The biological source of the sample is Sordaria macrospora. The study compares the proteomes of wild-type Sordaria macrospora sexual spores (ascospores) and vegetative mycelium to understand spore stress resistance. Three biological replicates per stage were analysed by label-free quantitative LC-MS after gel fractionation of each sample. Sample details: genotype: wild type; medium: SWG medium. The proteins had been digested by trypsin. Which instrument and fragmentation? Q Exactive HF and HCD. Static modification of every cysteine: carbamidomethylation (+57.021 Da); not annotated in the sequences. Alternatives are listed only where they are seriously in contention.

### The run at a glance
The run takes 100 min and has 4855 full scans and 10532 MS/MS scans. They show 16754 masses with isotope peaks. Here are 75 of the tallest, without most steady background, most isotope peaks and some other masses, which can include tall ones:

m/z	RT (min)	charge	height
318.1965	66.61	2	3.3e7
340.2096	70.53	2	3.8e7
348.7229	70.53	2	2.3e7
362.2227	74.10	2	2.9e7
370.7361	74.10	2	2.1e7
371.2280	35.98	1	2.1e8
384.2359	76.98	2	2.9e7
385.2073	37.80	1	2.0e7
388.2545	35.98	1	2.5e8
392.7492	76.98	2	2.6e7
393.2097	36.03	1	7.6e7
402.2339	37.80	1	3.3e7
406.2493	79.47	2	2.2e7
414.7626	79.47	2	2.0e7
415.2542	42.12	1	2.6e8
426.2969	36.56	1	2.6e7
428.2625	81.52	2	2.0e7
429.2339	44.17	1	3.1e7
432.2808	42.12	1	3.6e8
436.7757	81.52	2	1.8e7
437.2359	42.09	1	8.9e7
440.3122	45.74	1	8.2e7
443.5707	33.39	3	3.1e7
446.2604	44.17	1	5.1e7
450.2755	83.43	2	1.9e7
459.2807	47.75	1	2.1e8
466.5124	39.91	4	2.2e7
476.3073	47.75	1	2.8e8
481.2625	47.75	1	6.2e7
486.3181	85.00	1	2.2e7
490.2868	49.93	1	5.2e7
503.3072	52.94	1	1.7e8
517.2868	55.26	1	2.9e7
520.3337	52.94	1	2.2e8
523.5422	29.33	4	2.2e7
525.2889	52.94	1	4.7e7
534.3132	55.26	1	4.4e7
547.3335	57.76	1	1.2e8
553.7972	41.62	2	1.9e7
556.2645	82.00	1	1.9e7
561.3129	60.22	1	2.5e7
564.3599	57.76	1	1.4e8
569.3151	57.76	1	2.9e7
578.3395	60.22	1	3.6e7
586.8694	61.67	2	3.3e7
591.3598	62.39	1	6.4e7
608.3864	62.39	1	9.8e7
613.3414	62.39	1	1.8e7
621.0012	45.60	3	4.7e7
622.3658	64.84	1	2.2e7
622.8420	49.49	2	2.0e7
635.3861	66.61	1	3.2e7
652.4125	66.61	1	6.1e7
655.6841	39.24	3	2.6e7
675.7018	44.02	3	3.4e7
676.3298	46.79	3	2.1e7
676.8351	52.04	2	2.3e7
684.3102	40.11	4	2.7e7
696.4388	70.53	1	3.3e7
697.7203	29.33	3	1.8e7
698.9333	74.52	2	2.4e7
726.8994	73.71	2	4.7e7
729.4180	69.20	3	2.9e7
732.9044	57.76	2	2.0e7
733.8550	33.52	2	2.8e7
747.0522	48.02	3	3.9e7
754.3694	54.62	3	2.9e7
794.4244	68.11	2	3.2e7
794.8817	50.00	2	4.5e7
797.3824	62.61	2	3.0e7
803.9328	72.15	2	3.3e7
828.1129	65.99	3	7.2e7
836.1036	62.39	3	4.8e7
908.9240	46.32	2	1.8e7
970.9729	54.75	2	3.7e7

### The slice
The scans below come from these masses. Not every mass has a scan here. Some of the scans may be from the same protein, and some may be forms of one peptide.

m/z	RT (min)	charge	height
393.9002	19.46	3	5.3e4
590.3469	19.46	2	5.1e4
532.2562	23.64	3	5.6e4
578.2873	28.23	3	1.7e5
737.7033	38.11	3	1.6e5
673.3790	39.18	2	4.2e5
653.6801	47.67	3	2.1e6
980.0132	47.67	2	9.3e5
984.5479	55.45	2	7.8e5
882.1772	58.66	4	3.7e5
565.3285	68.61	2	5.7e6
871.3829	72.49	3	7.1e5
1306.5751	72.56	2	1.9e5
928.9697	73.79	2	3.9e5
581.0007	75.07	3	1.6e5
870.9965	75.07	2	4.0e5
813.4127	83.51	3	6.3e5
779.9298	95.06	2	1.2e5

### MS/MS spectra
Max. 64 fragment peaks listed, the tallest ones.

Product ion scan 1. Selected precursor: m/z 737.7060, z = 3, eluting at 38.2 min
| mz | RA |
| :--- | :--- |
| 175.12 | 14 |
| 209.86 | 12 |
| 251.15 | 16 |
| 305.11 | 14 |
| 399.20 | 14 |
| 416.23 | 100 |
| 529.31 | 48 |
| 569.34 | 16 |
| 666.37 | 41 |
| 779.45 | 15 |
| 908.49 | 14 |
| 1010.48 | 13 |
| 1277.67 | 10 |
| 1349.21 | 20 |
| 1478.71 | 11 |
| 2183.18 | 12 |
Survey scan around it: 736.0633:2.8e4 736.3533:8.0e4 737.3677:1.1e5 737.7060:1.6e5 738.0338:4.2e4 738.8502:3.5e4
Peptide candidates:
1) KGVNAVYYDEYELHLPSGR via the M+1 peak [0.99]
From: C2H2-type domain-containing protein (SMACR_01085, A0A8S8ZZ38)
Peak assignments: [(175.12, "y1"), (251.15, "LH internal"), (399.20, "y4-NH3"), (416.23, "y4"), (529.31, "y5"), (569.34, "b6"), (666.37, "y6"), (779.45, "y7"), (908.49, "y8"), (1010.48, "b9"), (1478.71, "y12")]

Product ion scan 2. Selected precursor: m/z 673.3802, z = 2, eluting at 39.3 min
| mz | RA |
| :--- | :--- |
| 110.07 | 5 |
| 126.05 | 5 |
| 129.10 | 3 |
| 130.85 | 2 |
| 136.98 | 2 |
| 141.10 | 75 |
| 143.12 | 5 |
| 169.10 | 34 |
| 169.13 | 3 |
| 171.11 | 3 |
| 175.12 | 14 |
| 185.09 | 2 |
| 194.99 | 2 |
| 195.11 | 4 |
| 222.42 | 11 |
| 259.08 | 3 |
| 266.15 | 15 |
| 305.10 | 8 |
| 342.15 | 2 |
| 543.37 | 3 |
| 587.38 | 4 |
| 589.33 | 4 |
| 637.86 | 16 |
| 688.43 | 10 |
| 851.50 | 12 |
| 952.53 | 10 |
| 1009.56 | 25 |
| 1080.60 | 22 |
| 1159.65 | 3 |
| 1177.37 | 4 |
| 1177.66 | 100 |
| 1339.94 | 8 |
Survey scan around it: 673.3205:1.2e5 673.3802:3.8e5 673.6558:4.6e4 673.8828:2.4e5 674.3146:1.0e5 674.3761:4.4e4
Peptide candidates:
1) APPAGTYTSIVLR [0.99]
From: Ribonucleoside-diphosphate reductase (SMACR_07771, A0A8S8ZNK6)
Peak assignments: [(141.10, "a2"), (169.10, "b2"), (175.12, "y1"), (195.11, "PP internal"), (266.15, "b3"), (587.38, "y5"), (589.33, "y11²⁺"), (637.86, "y12²⁺"), (688.43, "y6"), (851.50, "y7"), (952.53, "y8"), (1009.56, "y9"), (1080.60, "y10"), (1159.65, "y11-H2O"), (1177.66, "y11")]

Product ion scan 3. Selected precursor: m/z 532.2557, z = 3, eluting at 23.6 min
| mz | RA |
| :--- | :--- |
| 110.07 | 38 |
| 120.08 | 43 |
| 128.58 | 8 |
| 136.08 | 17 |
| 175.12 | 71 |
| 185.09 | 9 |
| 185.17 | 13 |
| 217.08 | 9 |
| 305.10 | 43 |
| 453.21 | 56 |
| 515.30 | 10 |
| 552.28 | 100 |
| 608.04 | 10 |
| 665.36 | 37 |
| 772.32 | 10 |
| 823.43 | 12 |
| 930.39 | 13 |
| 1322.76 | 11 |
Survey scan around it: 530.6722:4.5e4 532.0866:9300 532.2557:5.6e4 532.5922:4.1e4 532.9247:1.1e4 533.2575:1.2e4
Peptide candidates:
1) HKDEFDSAIVYDR [0.90]
From: Ribonucleoside-diphosphate reductase (SMACR_07771, A0A8S8ZNK6)
Peak assignments: [(110.07, "Imm-H"), (120.08, "Imm-F"), (136.08, "Imm-Y"), (175.12, "y1"), (453.21, "y3"), (552.28, "y4"), (665.36, "y5"), (772.32, "b6"), (823.43, "y7"), (930.39, "b8")]

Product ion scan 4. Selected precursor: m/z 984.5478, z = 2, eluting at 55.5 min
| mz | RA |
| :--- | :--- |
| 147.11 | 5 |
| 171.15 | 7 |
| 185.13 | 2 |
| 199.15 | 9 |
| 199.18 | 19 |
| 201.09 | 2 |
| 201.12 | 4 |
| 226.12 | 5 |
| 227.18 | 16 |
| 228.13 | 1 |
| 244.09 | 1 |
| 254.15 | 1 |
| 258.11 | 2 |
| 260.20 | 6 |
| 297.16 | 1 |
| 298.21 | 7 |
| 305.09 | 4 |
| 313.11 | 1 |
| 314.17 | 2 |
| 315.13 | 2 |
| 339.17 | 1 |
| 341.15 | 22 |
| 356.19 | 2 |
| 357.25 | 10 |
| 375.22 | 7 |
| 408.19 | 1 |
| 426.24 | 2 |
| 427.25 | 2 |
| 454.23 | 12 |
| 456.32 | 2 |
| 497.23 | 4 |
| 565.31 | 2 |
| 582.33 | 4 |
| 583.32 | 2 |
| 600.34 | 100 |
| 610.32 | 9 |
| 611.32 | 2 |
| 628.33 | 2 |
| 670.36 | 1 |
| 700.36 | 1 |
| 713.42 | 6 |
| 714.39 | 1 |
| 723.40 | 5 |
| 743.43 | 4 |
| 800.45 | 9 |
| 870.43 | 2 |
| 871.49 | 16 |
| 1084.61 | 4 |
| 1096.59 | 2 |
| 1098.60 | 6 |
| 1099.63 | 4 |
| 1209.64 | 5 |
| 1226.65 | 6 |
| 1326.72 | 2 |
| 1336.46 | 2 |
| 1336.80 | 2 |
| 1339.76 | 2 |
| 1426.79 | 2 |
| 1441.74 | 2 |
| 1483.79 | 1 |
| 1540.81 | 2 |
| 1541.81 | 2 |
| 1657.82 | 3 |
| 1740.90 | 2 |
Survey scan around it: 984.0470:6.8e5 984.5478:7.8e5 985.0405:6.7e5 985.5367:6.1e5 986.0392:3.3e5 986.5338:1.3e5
Peptide candidates:
1) IIAEGGSIQNIASIPQDIK via the M+1 peak [0.99]
From: Ribonucleoside-diphosphate reductase (SMACR_07771, A0A8S8ZNK6)
Peak assignments: [(147.11, "y1"), (185.13, "IA internal"), (199.18, "a2"), (201.09, "AE internal"), (201.12, "SI internal"), (226.12, "PQ internal"), (227.18, "b2"), (228.13, "NI internal"), (244.09, "QD internal"), (258.11, "AEG internal"), (260.20, "y2"), (298.21, "b3"), (314.17, "IAE internal"), (315.13, "AEGG internal"), (341.15, "PQD internal"), (356.19, "IQN internal"), (375.22, "y3"), (426.24, "SIPQ internal"), (427.25, "b4"), (454.23, "IPQD internal"), (582.33, "y5-H2O"), (600.34, "y5"), (610.32, "b7-H2O"), (628.33, "b7"), (713.42, "y6"), (723.40, "b8-H2O"), (800.45, "y7"), (871.49, "y8"), (1096.59, "b11"), (1098.60, "y10"), (1209.64, "y11-NH3"), (1339.76, "y12"), (1426.79, "y13"), (1483.79, "y14"), (1540.81, "y15"), (1541.81, "y15 isotope"), (1740.90, "y17")]

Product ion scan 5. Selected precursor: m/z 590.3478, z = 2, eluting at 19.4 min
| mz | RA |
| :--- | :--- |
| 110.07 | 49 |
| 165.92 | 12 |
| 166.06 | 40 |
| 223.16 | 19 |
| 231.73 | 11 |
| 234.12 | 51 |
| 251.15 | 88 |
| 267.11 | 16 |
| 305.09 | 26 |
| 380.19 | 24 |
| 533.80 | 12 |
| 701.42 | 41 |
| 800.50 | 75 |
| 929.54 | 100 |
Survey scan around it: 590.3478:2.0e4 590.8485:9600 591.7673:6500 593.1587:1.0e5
Peptide candidates:
1) LHEVTQVVVR [0.90]
From: Ribonucleoside-diphosphate reductase (SMACR_07771, A0A8S8ZNK6)
Peak assignments: [(110.07, "Imm-H"), (223.16, "a2"), (251.15, "b2"), (267.11, "HE internal"), (380.19, "b3"), (533.80, "y9²⁺"), (701.42, "y6"), (800.50, "y7"), (929.54, "y8")]

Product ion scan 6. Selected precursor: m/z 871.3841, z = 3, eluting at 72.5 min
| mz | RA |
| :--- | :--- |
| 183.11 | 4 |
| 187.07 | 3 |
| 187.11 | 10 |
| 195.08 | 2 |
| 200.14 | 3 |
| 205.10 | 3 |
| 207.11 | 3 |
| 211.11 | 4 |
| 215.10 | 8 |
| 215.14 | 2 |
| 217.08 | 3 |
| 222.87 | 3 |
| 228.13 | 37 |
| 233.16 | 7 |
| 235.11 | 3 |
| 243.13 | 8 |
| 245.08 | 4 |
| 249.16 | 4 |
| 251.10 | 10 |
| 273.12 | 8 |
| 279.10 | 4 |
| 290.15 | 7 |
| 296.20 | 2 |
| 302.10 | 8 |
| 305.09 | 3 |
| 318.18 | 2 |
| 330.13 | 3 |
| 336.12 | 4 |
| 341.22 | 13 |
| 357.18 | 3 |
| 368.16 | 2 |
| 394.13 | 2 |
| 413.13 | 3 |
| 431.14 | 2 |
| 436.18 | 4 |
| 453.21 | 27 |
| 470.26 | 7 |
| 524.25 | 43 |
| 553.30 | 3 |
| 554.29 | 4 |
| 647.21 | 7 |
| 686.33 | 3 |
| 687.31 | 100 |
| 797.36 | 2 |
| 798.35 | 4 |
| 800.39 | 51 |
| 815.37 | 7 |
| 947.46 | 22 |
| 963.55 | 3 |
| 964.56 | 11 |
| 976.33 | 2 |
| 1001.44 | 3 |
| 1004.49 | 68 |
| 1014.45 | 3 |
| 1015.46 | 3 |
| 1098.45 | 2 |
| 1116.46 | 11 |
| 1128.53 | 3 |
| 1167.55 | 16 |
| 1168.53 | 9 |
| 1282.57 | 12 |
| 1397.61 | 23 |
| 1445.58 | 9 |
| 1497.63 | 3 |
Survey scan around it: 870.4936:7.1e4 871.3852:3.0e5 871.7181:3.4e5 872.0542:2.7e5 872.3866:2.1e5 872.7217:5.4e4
Peptide candidates:
1) LNLETDEGEDVDDYGFLYAYDR [0.99]
From: Eukaryotic translation initiation factor 3 subunit D (SMACR_00329, A0A8S9A703)
Peak assignments: [(187.07, "EG internal"), (187.11, "DV-CO internal"), (200.14, "a2"), (205.10, "GF internal"), (207.11, "YA-CO internal"), (211.11, "b2-NH3"), (215.10, "DV internal"), (215.14, "LE-CO internal"), (217.08, "TD internal"), (228.13, "b2"), (235.11, "YA internal"), (243.13, "LE internal"), (245.08, "DE internal"), (251.10, "DY-CO internal"), (273.12, "y2-NH3"), (279.10, "DY internal"), (290.15, "y2"), (302.10, "DEG internal"), (318.18, "GFL internal"), (330.13, "DVD internal"), (336.12, "DYG internal"), (341.22, "b3"), (357.18, "NLE internal"), (368.16, "YGF internal"), (394.13, "DDY internal"), (431.14, "DEGE internal"), (436.18, "y3-NH3"), (453.21, "y3"), (470.26, "b4"), (524.25, "y4"), (553.30, "b5-H2O"), (554.29, "b5-NH3"), (686.33, "b6"), (687.31, "y5"), (797.36, "b7-H2O"), (798.35, "b7-NH3"), (800.39, "y6"), (815.37, "b7"), (947.46, "y7"), (1001.44, "b9"), (1004.49, "y8"), (1098.45, "b10-H2O"), (1116.46, "b10"), (1167.55, "y9"), (1282.57, "y10"), (1397.61, "y11"), (1445.58, "b13")]

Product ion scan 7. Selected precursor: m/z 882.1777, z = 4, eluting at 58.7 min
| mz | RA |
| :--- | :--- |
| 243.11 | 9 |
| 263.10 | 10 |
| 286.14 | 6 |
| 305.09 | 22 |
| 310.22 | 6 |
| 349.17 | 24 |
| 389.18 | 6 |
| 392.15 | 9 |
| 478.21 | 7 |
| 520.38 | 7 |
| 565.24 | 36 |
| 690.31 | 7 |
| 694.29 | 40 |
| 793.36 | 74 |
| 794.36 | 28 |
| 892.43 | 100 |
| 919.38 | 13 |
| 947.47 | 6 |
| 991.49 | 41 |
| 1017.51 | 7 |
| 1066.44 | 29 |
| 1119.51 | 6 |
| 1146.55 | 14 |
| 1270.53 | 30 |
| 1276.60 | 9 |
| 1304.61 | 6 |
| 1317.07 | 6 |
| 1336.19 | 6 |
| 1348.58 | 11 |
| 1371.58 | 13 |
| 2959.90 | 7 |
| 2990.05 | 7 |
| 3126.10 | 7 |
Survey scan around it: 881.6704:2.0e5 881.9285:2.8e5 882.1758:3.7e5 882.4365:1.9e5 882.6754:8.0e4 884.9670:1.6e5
Peptide candidates:
1) DGINQPHALAEEATFINHNFANQVVVESESDK via the M+2 peak [0.75]
2) DGINQPHALAEEATFIN[+0.9840]HNFANQVVVESESDK via the M+1 peak [0.05]
3) DGINQPHALAEEATFINHN[+0.9840]FANQVVVESESDK via the M+1 peak [0.05]
From: Eukaryotic translation initiation factor 3 subunit D (SMACR_00329, A0A8S9A703)
Peak assignments under the best match: [(243.11, "NQ internal"), (286.14, "b3"), (349.17, "y3"), (478.21, "y4"), (565.24, "y5"), (694.29, "y6"), (793.36, "y7"), (892.43, "y8"), (991.49, "y9"), (1017.51, "b10"), (1146.55, "b11"), (1304.61, "y12")]

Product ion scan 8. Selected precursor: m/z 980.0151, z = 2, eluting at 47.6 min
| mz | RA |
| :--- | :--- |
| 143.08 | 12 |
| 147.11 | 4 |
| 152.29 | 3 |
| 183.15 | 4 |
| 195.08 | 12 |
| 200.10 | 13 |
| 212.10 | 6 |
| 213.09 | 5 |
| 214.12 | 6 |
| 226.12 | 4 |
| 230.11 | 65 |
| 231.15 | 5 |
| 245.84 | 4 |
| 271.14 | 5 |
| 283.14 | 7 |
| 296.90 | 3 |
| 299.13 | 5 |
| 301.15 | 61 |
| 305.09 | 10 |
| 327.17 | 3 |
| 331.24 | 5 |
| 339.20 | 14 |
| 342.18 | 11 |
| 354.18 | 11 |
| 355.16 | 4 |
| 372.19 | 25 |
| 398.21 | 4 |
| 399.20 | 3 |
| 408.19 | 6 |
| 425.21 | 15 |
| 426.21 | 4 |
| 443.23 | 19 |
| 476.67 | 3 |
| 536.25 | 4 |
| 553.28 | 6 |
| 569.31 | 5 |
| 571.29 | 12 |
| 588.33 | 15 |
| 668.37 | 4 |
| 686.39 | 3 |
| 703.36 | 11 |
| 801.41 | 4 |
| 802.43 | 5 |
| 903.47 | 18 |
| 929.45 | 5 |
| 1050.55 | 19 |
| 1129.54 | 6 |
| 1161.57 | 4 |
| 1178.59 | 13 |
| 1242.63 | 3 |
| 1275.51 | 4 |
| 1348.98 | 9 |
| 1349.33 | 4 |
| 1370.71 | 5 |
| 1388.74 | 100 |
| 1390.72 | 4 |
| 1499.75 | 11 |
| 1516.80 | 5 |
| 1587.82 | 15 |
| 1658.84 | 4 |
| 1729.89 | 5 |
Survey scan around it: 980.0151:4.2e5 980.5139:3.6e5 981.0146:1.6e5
Peptide candidates:
1) TQAAAQPIQFTVDQEALK [0.99]
From: Ribonucleoside-diphosphate reductase (SMACR_07771, A0A8S8ZNK6)
Peak assignments: [(143.08, "AA internal"), (147.11, "y1"), (200.10, "QA internal"), (212.10, "b2-H2O"), (213.09, "b2-NH3"), (214.12, "AAA internal"), (226.12, "QP internal"), (230.11, "b2"), (271.14, "QAA internal"), (283.14, "b3-H2O"), (301.15, "b3"), (331.24, "y3"), (339.20, "QPI internal"), (342.18, "QAAA internal"), (354.18, "b4-H2O"), (355.16, "b4-NH3"), (372.19, "b4"), (425.21, "b5-H2O"), (426.21, "b5-NH3"), (443.23, "b5"), (553.28, "b6-H2O"), (571.29, "b6"), (588.33, "y5"), (686.39, "PIQFTV internal"), (703.36, "y6"), (802.43, "y7"), (903.47, "y8"), (1050.55, "y9"), (1161.57, "y10-NH3"), (1178.59, "y10"), (1370.71, "y12-H2O"), (1388.74, "y12"), (1499.75, "b14"), (1516.80, "y13"), (1587.82, "y14"), (1729.89, "y16")]

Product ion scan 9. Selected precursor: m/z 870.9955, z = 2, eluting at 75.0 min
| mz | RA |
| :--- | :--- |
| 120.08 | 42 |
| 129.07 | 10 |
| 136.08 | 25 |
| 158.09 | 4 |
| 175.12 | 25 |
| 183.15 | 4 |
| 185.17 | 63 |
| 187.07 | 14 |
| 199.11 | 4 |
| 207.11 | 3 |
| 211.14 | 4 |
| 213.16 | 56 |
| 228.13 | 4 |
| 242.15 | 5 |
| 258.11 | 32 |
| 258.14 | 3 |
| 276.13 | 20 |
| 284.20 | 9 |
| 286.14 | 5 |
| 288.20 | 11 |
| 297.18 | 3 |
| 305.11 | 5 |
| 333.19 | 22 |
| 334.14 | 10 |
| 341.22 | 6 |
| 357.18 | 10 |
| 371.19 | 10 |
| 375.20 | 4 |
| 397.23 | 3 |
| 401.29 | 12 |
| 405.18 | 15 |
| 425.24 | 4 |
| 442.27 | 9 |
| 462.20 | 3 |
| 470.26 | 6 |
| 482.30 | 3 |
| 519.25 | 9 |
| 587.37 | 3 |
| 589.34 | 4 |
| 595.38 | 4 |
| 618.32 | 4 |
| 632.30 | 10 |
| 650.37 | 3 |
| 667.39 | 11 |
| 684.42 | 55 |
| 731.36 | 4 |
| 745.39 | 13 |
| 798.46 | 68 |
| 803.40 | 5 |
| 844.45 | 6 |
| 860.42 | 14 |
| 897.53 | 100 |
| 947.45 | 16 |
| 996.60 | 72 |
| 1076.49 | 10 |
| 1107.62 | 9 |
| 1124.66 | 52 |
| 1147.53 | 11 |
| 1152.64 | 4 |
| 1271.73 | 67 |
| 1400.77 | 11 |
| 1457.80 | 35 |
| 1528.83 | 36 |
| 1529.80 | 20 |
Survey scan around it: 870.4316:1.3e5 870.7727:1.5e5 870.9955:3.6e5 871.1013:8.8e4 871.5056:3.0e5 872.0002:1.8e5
Peptide candidates:
1) VLAGEFQVVNPWLLR [0.99]
From: Ribonucleoside-diphosphate reductase (SMACR_07771, A0A8S8ZNK6)
Peak assignments: [(120.08, "Imm-F"), (129.07, "AG internal"), (158.09, "y1-NH3"), (175.12, "y1"), (185.17, "a2"), (187.07, "GE internal"), (213.16, "b2"), (228.13, "QV internal"), (242.15, "LAG internal"), (258.11, "AGE internal"), (276.13, "FQ internal"), (284.20, "b3"), (288.20, "y2"), (334.14, "GEF internal"), (341.22, "b4"), (371.19, "LAGE internal"), (375.20, "FQV internal"), (397.23, "PWL internal"), (401.29, "y3"), (405.18, "EFQ internal"), (442.27, "a5"), (462.20, "GEFQ internal"), (470.26, "b5"), (587.37, "y4"), (667.39, "y5-NH3"), (684.42, "y5"), (745.39, "b7"), (798.46, "y6"), (844.45, "b8"), (897.53, "y7"), (996.60, "y8"), (1124.66, "y9"), (1271.73, "y10"), (1400.77, "y11"), (1457.80, "y12"), (1528.83, "y13")]

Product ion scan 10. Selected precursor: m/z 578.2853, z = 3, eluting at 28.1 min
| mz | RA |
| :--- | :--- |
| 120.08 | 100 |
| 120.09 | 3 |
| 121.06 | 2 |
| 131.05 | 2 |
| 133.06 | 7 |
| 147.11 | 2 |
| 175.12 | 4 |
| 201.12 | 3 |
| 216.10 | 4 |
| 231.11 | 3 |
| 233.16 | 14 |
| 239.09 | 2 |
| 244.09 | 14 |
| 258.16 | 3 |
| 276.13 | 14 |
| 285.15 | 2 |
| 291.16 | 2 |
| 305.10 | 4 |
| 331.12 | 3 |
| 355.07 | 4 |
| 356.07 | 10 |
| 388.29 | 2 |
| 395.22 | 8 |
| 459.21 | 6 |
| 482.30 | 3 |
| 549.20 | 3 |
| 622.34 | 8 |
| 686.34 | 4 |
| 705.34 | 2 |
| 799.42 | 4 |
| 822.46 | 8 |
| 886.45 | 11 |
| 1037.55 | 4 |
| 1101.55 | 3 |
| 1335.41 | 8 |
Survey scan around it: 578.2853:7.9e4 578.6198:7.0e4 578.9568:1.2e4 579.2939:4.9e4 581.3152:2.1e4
Peptide candidates:
1) GAFIDQSQSLNIHM[+15.9949]R [0.99]
From: Ribonucleoside-diphosphate reductase (SMACR_07771, A0A8S8ZNK6)
Peak assignments: [(120.08, "Imm-F"), (175.12, "y1"), (201.12, "SL internal"), (216.10, "QS internal"), (244.09, "DQ internal"), (258.16, "y2-CH4SO"), (276.13, "b3"), (331.12, "DQS internal"), (395.22, "y3-CH4SO"), (459.21, "y3"), (622.34, "y5-CH4SO"), (686.34, "y5"), (799.42, "y6"), (822.46, "y7-CH4SO"), (886.45, "y7"), (1037.55, "y9-CH4SO"), (1101.55, "y9")]

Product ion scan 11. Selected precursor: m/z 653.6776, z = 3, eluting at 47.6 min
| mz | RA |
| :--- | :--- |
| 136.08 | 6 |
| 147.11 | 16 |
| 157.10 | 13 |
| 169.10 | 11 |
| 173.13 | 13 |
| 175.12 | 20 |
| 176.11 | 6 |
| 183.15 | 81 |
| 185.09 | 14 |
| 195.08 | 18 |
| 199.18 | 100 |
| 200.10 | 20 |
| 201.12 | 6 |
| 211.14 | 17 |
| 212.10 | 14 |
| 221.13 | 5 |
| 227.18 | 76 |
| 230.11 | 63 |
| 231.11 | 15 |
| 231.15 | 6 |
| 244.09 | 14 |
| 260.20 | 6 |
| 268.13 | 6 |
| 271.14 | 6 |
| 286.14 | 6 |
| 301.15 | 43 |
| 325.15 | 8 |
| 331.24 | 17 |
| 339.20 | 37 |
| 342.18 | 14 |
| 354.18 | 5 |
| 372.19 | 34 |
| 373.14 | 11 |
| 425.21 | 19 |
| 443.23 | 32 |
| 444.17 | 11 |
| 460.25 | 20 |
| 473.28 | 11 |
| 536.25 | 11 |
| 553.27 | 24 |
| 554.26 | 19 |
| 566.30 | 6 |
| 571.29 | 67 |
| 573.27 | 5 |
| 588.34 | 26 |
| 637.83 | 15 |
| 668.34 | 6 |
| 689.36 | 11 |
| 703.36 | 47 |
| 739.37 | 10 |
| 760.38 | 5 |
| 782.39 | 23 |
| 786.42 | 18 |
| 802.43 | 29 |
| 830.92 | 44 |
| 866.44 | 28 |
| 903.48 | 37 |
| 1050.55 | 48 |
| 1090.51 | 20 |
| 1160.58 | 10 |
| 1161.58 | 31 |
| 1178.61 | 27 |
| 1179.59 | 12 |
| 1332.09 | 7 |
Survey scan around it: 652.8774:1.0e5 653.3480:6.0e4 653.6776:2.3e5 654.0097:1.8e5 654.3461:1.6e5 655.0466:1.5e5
The same neutral mass as scan 8, at another charge and at about the same time. Recurring here: scan 8's y1, y3, y5, y6, y7, y8, y9 and y10.
Peptide candidates:
1) TQAAAQPIQFTVDQEALK [0.99]
From: Ribonucleoside-diphosphate reductase (SMACR_07771, A0A8S8ZNK6)
Peak assignments: [(147.11, "y1"), (173.13, "TV-CO internal"), (183.15, "PI-CO internal"), (200.10, "QA internal"), (201.12, "TV internal"), (211.14, "PI internal"), (212.10, "b2-H2O"), (230.11, "b2"), (244.09, "DQ internal"), (260.20, "y2"), (271.14, "QAA internal"), (301.15, "b3"), (331.24, "y3"), (339.20, "QPI internal"), (342.18, "QAAA internal"), (354.18, "b4-H2O"), (372.19, "b4"), (373.14, "DQE internal"), (425.21, "b5-H2O"), (443.23, "b5"), (444.17, "DQEA internal"), (553.27, "b6-H2O"), (554.26, "b6-NH3"), (571.29, "b6"), (588.34, "y5"), (637.83, "y11-NH3²⁺"), (668.34, "b7"), (703.36, "y6"), (802.43, "y7"), (903.48, "y8"), (1050.55, "y9"), (1161.58, "y10-NH3"), (1178.61, "y10")]

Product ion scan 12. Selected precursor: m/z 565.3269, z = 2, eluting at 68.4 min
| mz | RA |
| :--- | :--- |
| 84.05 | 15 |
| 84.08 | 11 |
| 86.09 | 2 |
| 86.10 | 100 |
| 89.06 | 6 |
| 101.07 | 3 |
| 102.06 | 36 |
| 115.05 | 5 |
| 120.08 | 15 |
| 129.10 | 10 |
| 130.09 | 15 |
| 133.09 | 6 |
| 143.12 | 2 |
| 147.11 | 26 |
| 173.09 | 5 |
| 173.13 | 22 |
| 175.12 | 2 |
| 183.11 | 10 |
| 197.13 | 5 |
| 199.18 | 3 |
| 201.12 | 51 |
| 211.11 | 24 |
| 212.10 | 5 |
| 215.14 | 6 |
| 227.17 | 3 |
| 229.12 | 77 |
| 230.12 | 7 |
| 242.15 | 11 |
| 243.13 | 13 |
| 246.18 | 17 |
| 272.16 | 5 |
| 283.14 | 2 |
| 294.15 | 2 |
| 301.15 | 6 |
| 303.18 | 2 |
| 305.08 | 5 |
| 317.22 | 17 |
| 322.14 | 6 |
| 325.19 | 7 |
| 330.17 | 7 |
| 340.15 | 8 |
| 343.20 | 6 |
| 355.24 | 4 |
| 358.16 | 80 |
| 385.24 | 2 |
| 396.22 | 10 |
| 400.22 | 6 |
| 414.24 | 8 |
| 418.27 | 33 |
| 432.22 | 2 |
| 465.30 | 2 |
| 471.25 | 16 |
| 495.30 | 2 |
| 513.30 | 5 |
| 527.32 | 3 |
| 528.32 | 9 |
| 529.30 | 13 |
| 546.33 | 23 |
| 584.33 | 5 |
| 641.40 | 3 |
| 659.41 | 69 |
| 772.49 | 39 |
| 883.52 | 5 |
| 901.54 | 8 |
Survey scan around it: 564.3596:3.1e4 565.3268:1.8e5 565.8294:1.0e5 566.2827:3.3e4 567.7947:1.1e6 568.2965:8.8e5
Peptide candidates: unassigned

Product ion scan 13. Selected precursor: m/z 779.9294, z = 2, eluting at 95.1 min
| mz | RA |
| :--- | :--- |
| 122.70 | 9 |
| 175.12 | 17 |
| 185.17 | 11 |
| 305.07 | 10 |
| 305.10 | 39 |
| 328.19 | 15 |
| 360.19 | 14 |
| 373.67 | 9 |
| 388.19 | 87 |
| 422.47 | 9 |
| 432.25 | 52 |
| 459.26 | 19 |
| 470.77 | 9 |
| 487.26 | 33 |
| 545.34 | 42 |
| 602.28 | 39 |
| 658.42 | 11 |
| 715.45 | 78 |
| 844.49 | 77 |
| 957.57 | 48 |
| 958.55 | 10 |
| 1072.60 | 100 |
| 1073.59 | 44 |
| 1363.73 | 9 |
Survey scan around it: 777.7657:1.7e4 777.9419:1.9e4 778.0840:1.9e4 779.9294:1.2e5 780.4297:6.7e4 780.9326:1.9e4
Peptide candidates:
1) [-17.0265]-QYLVDLEGLLGSLR [0.99]
From: C2H2-type domain-containing protein (SMACR_01085, A0A8S8ZZ38)
Peak assignments: [(175.12, "y1"), (328.19, "LVD internal"), (360.19, "a3"), (388.19, "b3"), (432.25, "y4"), (459.26, "a4"), (470.77, "y9-NH3²⁺"), (487.26, "b4"), (545.34, "y5"), (602.28, "b5"), (658.42, "y6"), (715.45, "y7"), (844.49, "y8"), (957.57, "y9"), (1072.60, "y10")]

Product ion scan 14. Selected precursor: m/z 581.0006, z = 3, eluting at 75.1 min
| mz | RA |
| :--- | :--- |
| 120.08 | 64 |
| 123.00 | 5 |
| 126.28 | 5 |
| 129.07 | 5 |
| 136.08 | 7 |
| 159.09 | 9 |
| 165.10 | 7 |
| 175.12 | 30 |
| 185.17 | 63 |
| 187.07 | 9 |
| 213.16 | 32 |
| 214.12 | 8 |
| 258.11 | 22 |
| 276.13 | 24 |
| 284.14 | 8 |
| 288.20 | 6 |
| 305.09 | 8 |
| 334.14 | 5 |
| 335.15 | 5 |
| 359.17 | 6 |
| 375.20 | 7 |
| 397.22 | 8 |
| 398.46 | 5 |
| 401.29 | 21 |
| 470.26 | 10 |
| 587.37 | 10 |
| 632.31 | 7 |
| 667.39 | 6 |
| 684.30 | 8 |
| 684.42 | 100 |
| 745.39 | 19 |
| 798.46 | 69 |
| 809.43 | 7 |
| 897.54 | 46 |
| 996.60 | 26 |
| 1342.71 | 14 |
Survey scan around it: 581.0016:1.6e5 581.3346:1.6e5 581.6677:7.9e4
Same neutral mass as scan 9, at another charge and at about the same time. Recurring here: that scan's y1, y2, y3, y4, y5, y6, y7 and y8.
Peptide candidates:
1) VLAGEFQVVNPWLLR [0.99]
From: Ribonucleoside-diphosphate reductase (SMACR_07771, A0A8S8ZNK6)
Peak assignments: [(120.08, "Imm-F"), (129.07, "AG internal"), (159.09, "Imm-W"), (175.12, "y1"), (185.17, "a2"), (187.07, "GE internal"), (213.16, "b2"), (214.12, "VN internal"), (258.11, "AGE internal"), (276.13, "FQ internal"), (284.14, "PW internal"), (288.20, "y2"), (334.14, "GEF internal"), (375.20, "FQV internal"), (397.22, "PWL internal"), (401.29, "y3"), (470.26, "b5"), (587.37, "y4"), (667.39, "y5-NH3"), (684.42, "y5"), (745.39, "b7"), (798.46, "y6"), (897.54, "y7"), (996.60, "y8")]

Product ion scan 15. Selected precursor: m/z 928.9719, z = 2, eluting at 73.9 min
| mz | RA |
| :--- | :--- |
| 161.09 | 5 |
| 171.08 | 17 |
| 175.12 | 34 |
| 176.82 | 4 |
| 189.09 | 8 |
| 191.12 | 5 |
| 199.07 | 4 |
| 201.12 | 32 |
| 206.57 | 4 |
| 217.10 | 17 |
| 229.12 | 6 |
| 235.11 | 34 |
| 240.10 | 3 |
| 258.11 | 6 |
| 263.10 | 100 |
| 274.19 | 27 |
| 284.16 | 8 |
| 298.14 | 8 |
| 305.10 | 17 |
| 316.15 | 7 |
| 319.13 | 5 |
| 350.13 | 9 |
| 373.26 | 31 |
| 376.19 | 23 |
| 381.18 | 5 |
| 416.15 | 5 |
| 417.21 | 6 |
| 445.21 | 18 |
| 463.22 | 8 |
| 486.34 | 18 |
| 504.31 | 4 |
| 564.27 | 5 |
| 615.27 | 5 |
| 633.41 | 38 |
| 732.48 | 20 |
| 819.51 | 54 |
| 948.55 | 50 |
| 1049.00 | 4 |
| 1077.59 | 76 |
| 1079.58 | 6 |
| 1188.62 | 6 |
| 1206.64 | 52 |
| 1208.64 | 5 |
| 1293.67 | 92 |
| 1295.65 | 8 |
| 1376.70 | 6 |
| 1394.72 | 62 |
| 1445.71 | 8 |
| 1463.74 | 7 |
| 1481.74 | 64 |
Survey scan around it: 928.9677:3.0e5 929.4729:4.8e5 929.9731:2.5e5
Peptide candidates:
1) FDLSTSEEESVFLVVR [0.99]
From: Eukaryotic translation initiation factor 3 subunit D (SMACR_00329, A0A8S9A703)
Peak assignments: [(161.09, "ST-CO internal"), (171.08, "ST-H2O internal"), (175.12, "y1"), (189.09, "ST internal"), (201.12, "LS internal"), (229.12, "DL internal"), (235.11, "a2"), (263.10, "b2"), (274.19, "y2"), (298.14, "DLS-H2O internal"), (316.15, "DLS internal"), (373.26, "y3"), (376.19, "b3"), (445.21, "b4-H2O"), (463.22, "b4"), (486.34, "y4"), (564.27, "b5"), (633.41, "y5"), (732.48, "y6"), (819.51, "y7"), (948.55, "y8"), (1077.59, "y9"), (1188.62, "y10-H2O"), (1206.64, "y10"), (1293.67, "y11"), (1376.70, "y12-H2O"), (1394.72, "y12"), (1463.74, "y13-H2O"), (1481.74, "y13")]

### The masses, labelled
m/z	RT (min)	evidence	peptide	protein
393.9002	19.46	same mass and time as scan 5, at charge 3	LHEVTQVVVR	Ribonucleoside-diphosphate reductase (A0A8S8ZNK6)
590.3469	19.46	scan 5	LHEVTQVVVR	Ribonucleoside-diphosphate reductase (A0A8S8ZNK6)
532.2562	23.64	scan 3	HKDEFDSAIVYDR	Ribonucleoside-diphosphate reductase (A0A8S8ZNK6)
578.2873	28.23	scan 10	GAFIDQSQSLNIHM[+15.9949]R	Ribonucleoside-diphosphate reductase (A0A8S8ZNK6)
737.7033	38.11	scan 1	KGVNAVYYDEYELHLPSGR via the M+1 peak	C2H2-type domain-containing protein (A0A8S8ZZ38)
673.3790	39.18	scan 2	APPAGTYTSIVLR	Ribonucleoside-diphosphate reductase (A0A8S8ZNK6)
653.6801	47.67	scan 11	TQAAAQPIQFTVDQEALK	Ribonucleoside-diphosphate reductase (A0A8S8ZNK6)
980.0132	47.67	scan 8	TQAAAQPIQFTVDQEALK	Ribonucleoside-diphosphate reductase (A0A8S8ZNK6)
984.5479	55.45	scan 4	IIAEGGSIQNIASIPQDIK via the M+1 peak	Ribonucleoside-diphosphate reductase (A0A8S8ZNK6)
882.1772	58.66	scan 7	DGINQPHALAEEATFINHNFANQVVVESESDK via the M+2 peak (uncertain)	Eukaryotic translation initiation factor 3 subunit D (A0A8S9A703)
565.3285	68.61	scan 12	unknown	-
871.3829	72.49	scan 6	LNLETDEGEDVDDYGFLYAYDR	Eukaryotic translation initiation factor 3 subunit D (A0A8S9A703)
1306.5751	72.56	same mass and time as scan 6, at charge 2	LNLETDEGEDVDDYGFLYAYDR	Eukaryotic translation initiation factor 3 subunit D (A0A8S9A703)
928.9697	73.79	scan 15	FDLSTSEEESVFLVVR	Eukaryotic translation initiation factor 3 subunit D (A0A8S9A703)
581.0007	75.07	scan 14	VLAGEFQVVNPWLLR	Ribonucleoside-diphosphate reductase (A0A8S8ZNK6)
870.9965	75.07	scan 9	VLAGEFQVVNPWLLR	Ribonucleoside-diphosphate reductase (A0A8S8ZNK6)
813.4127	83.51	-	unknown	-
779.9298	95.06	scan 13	[-17.0265]-QYLVDLEGLLGSLR	C2H2-type domain-containing protein (A0A8S8ZZ38)

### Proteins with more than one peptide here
- Scans 1 and 13: 2 peptides of C2H2-type domain-containing protein (SMACR_01085, A0A8S8ZZ38). These scans cover residues 268-281 and 439-457 of its 591 residues.
- Scans 2, 3, 4, 5, 8, 9, 10, 11 and 14: 7 peptides of Ribonucleoside-diphosphate reductase (SMACR_07771, A0A8S8ZNK6). These scans cover residues 127-139, 467-476, 630-644, 660-678, 700-714, 742-759 and 776-788 of its 937 residues.
- Scans 6, 7 and 15: 3 peptides of Eukaryotic translation initiation factor 3 subunit D (SMACR_00329, A0A8S9A703). These scans cover residues 211-232, 338-369 and 398-413 of its 591 residues.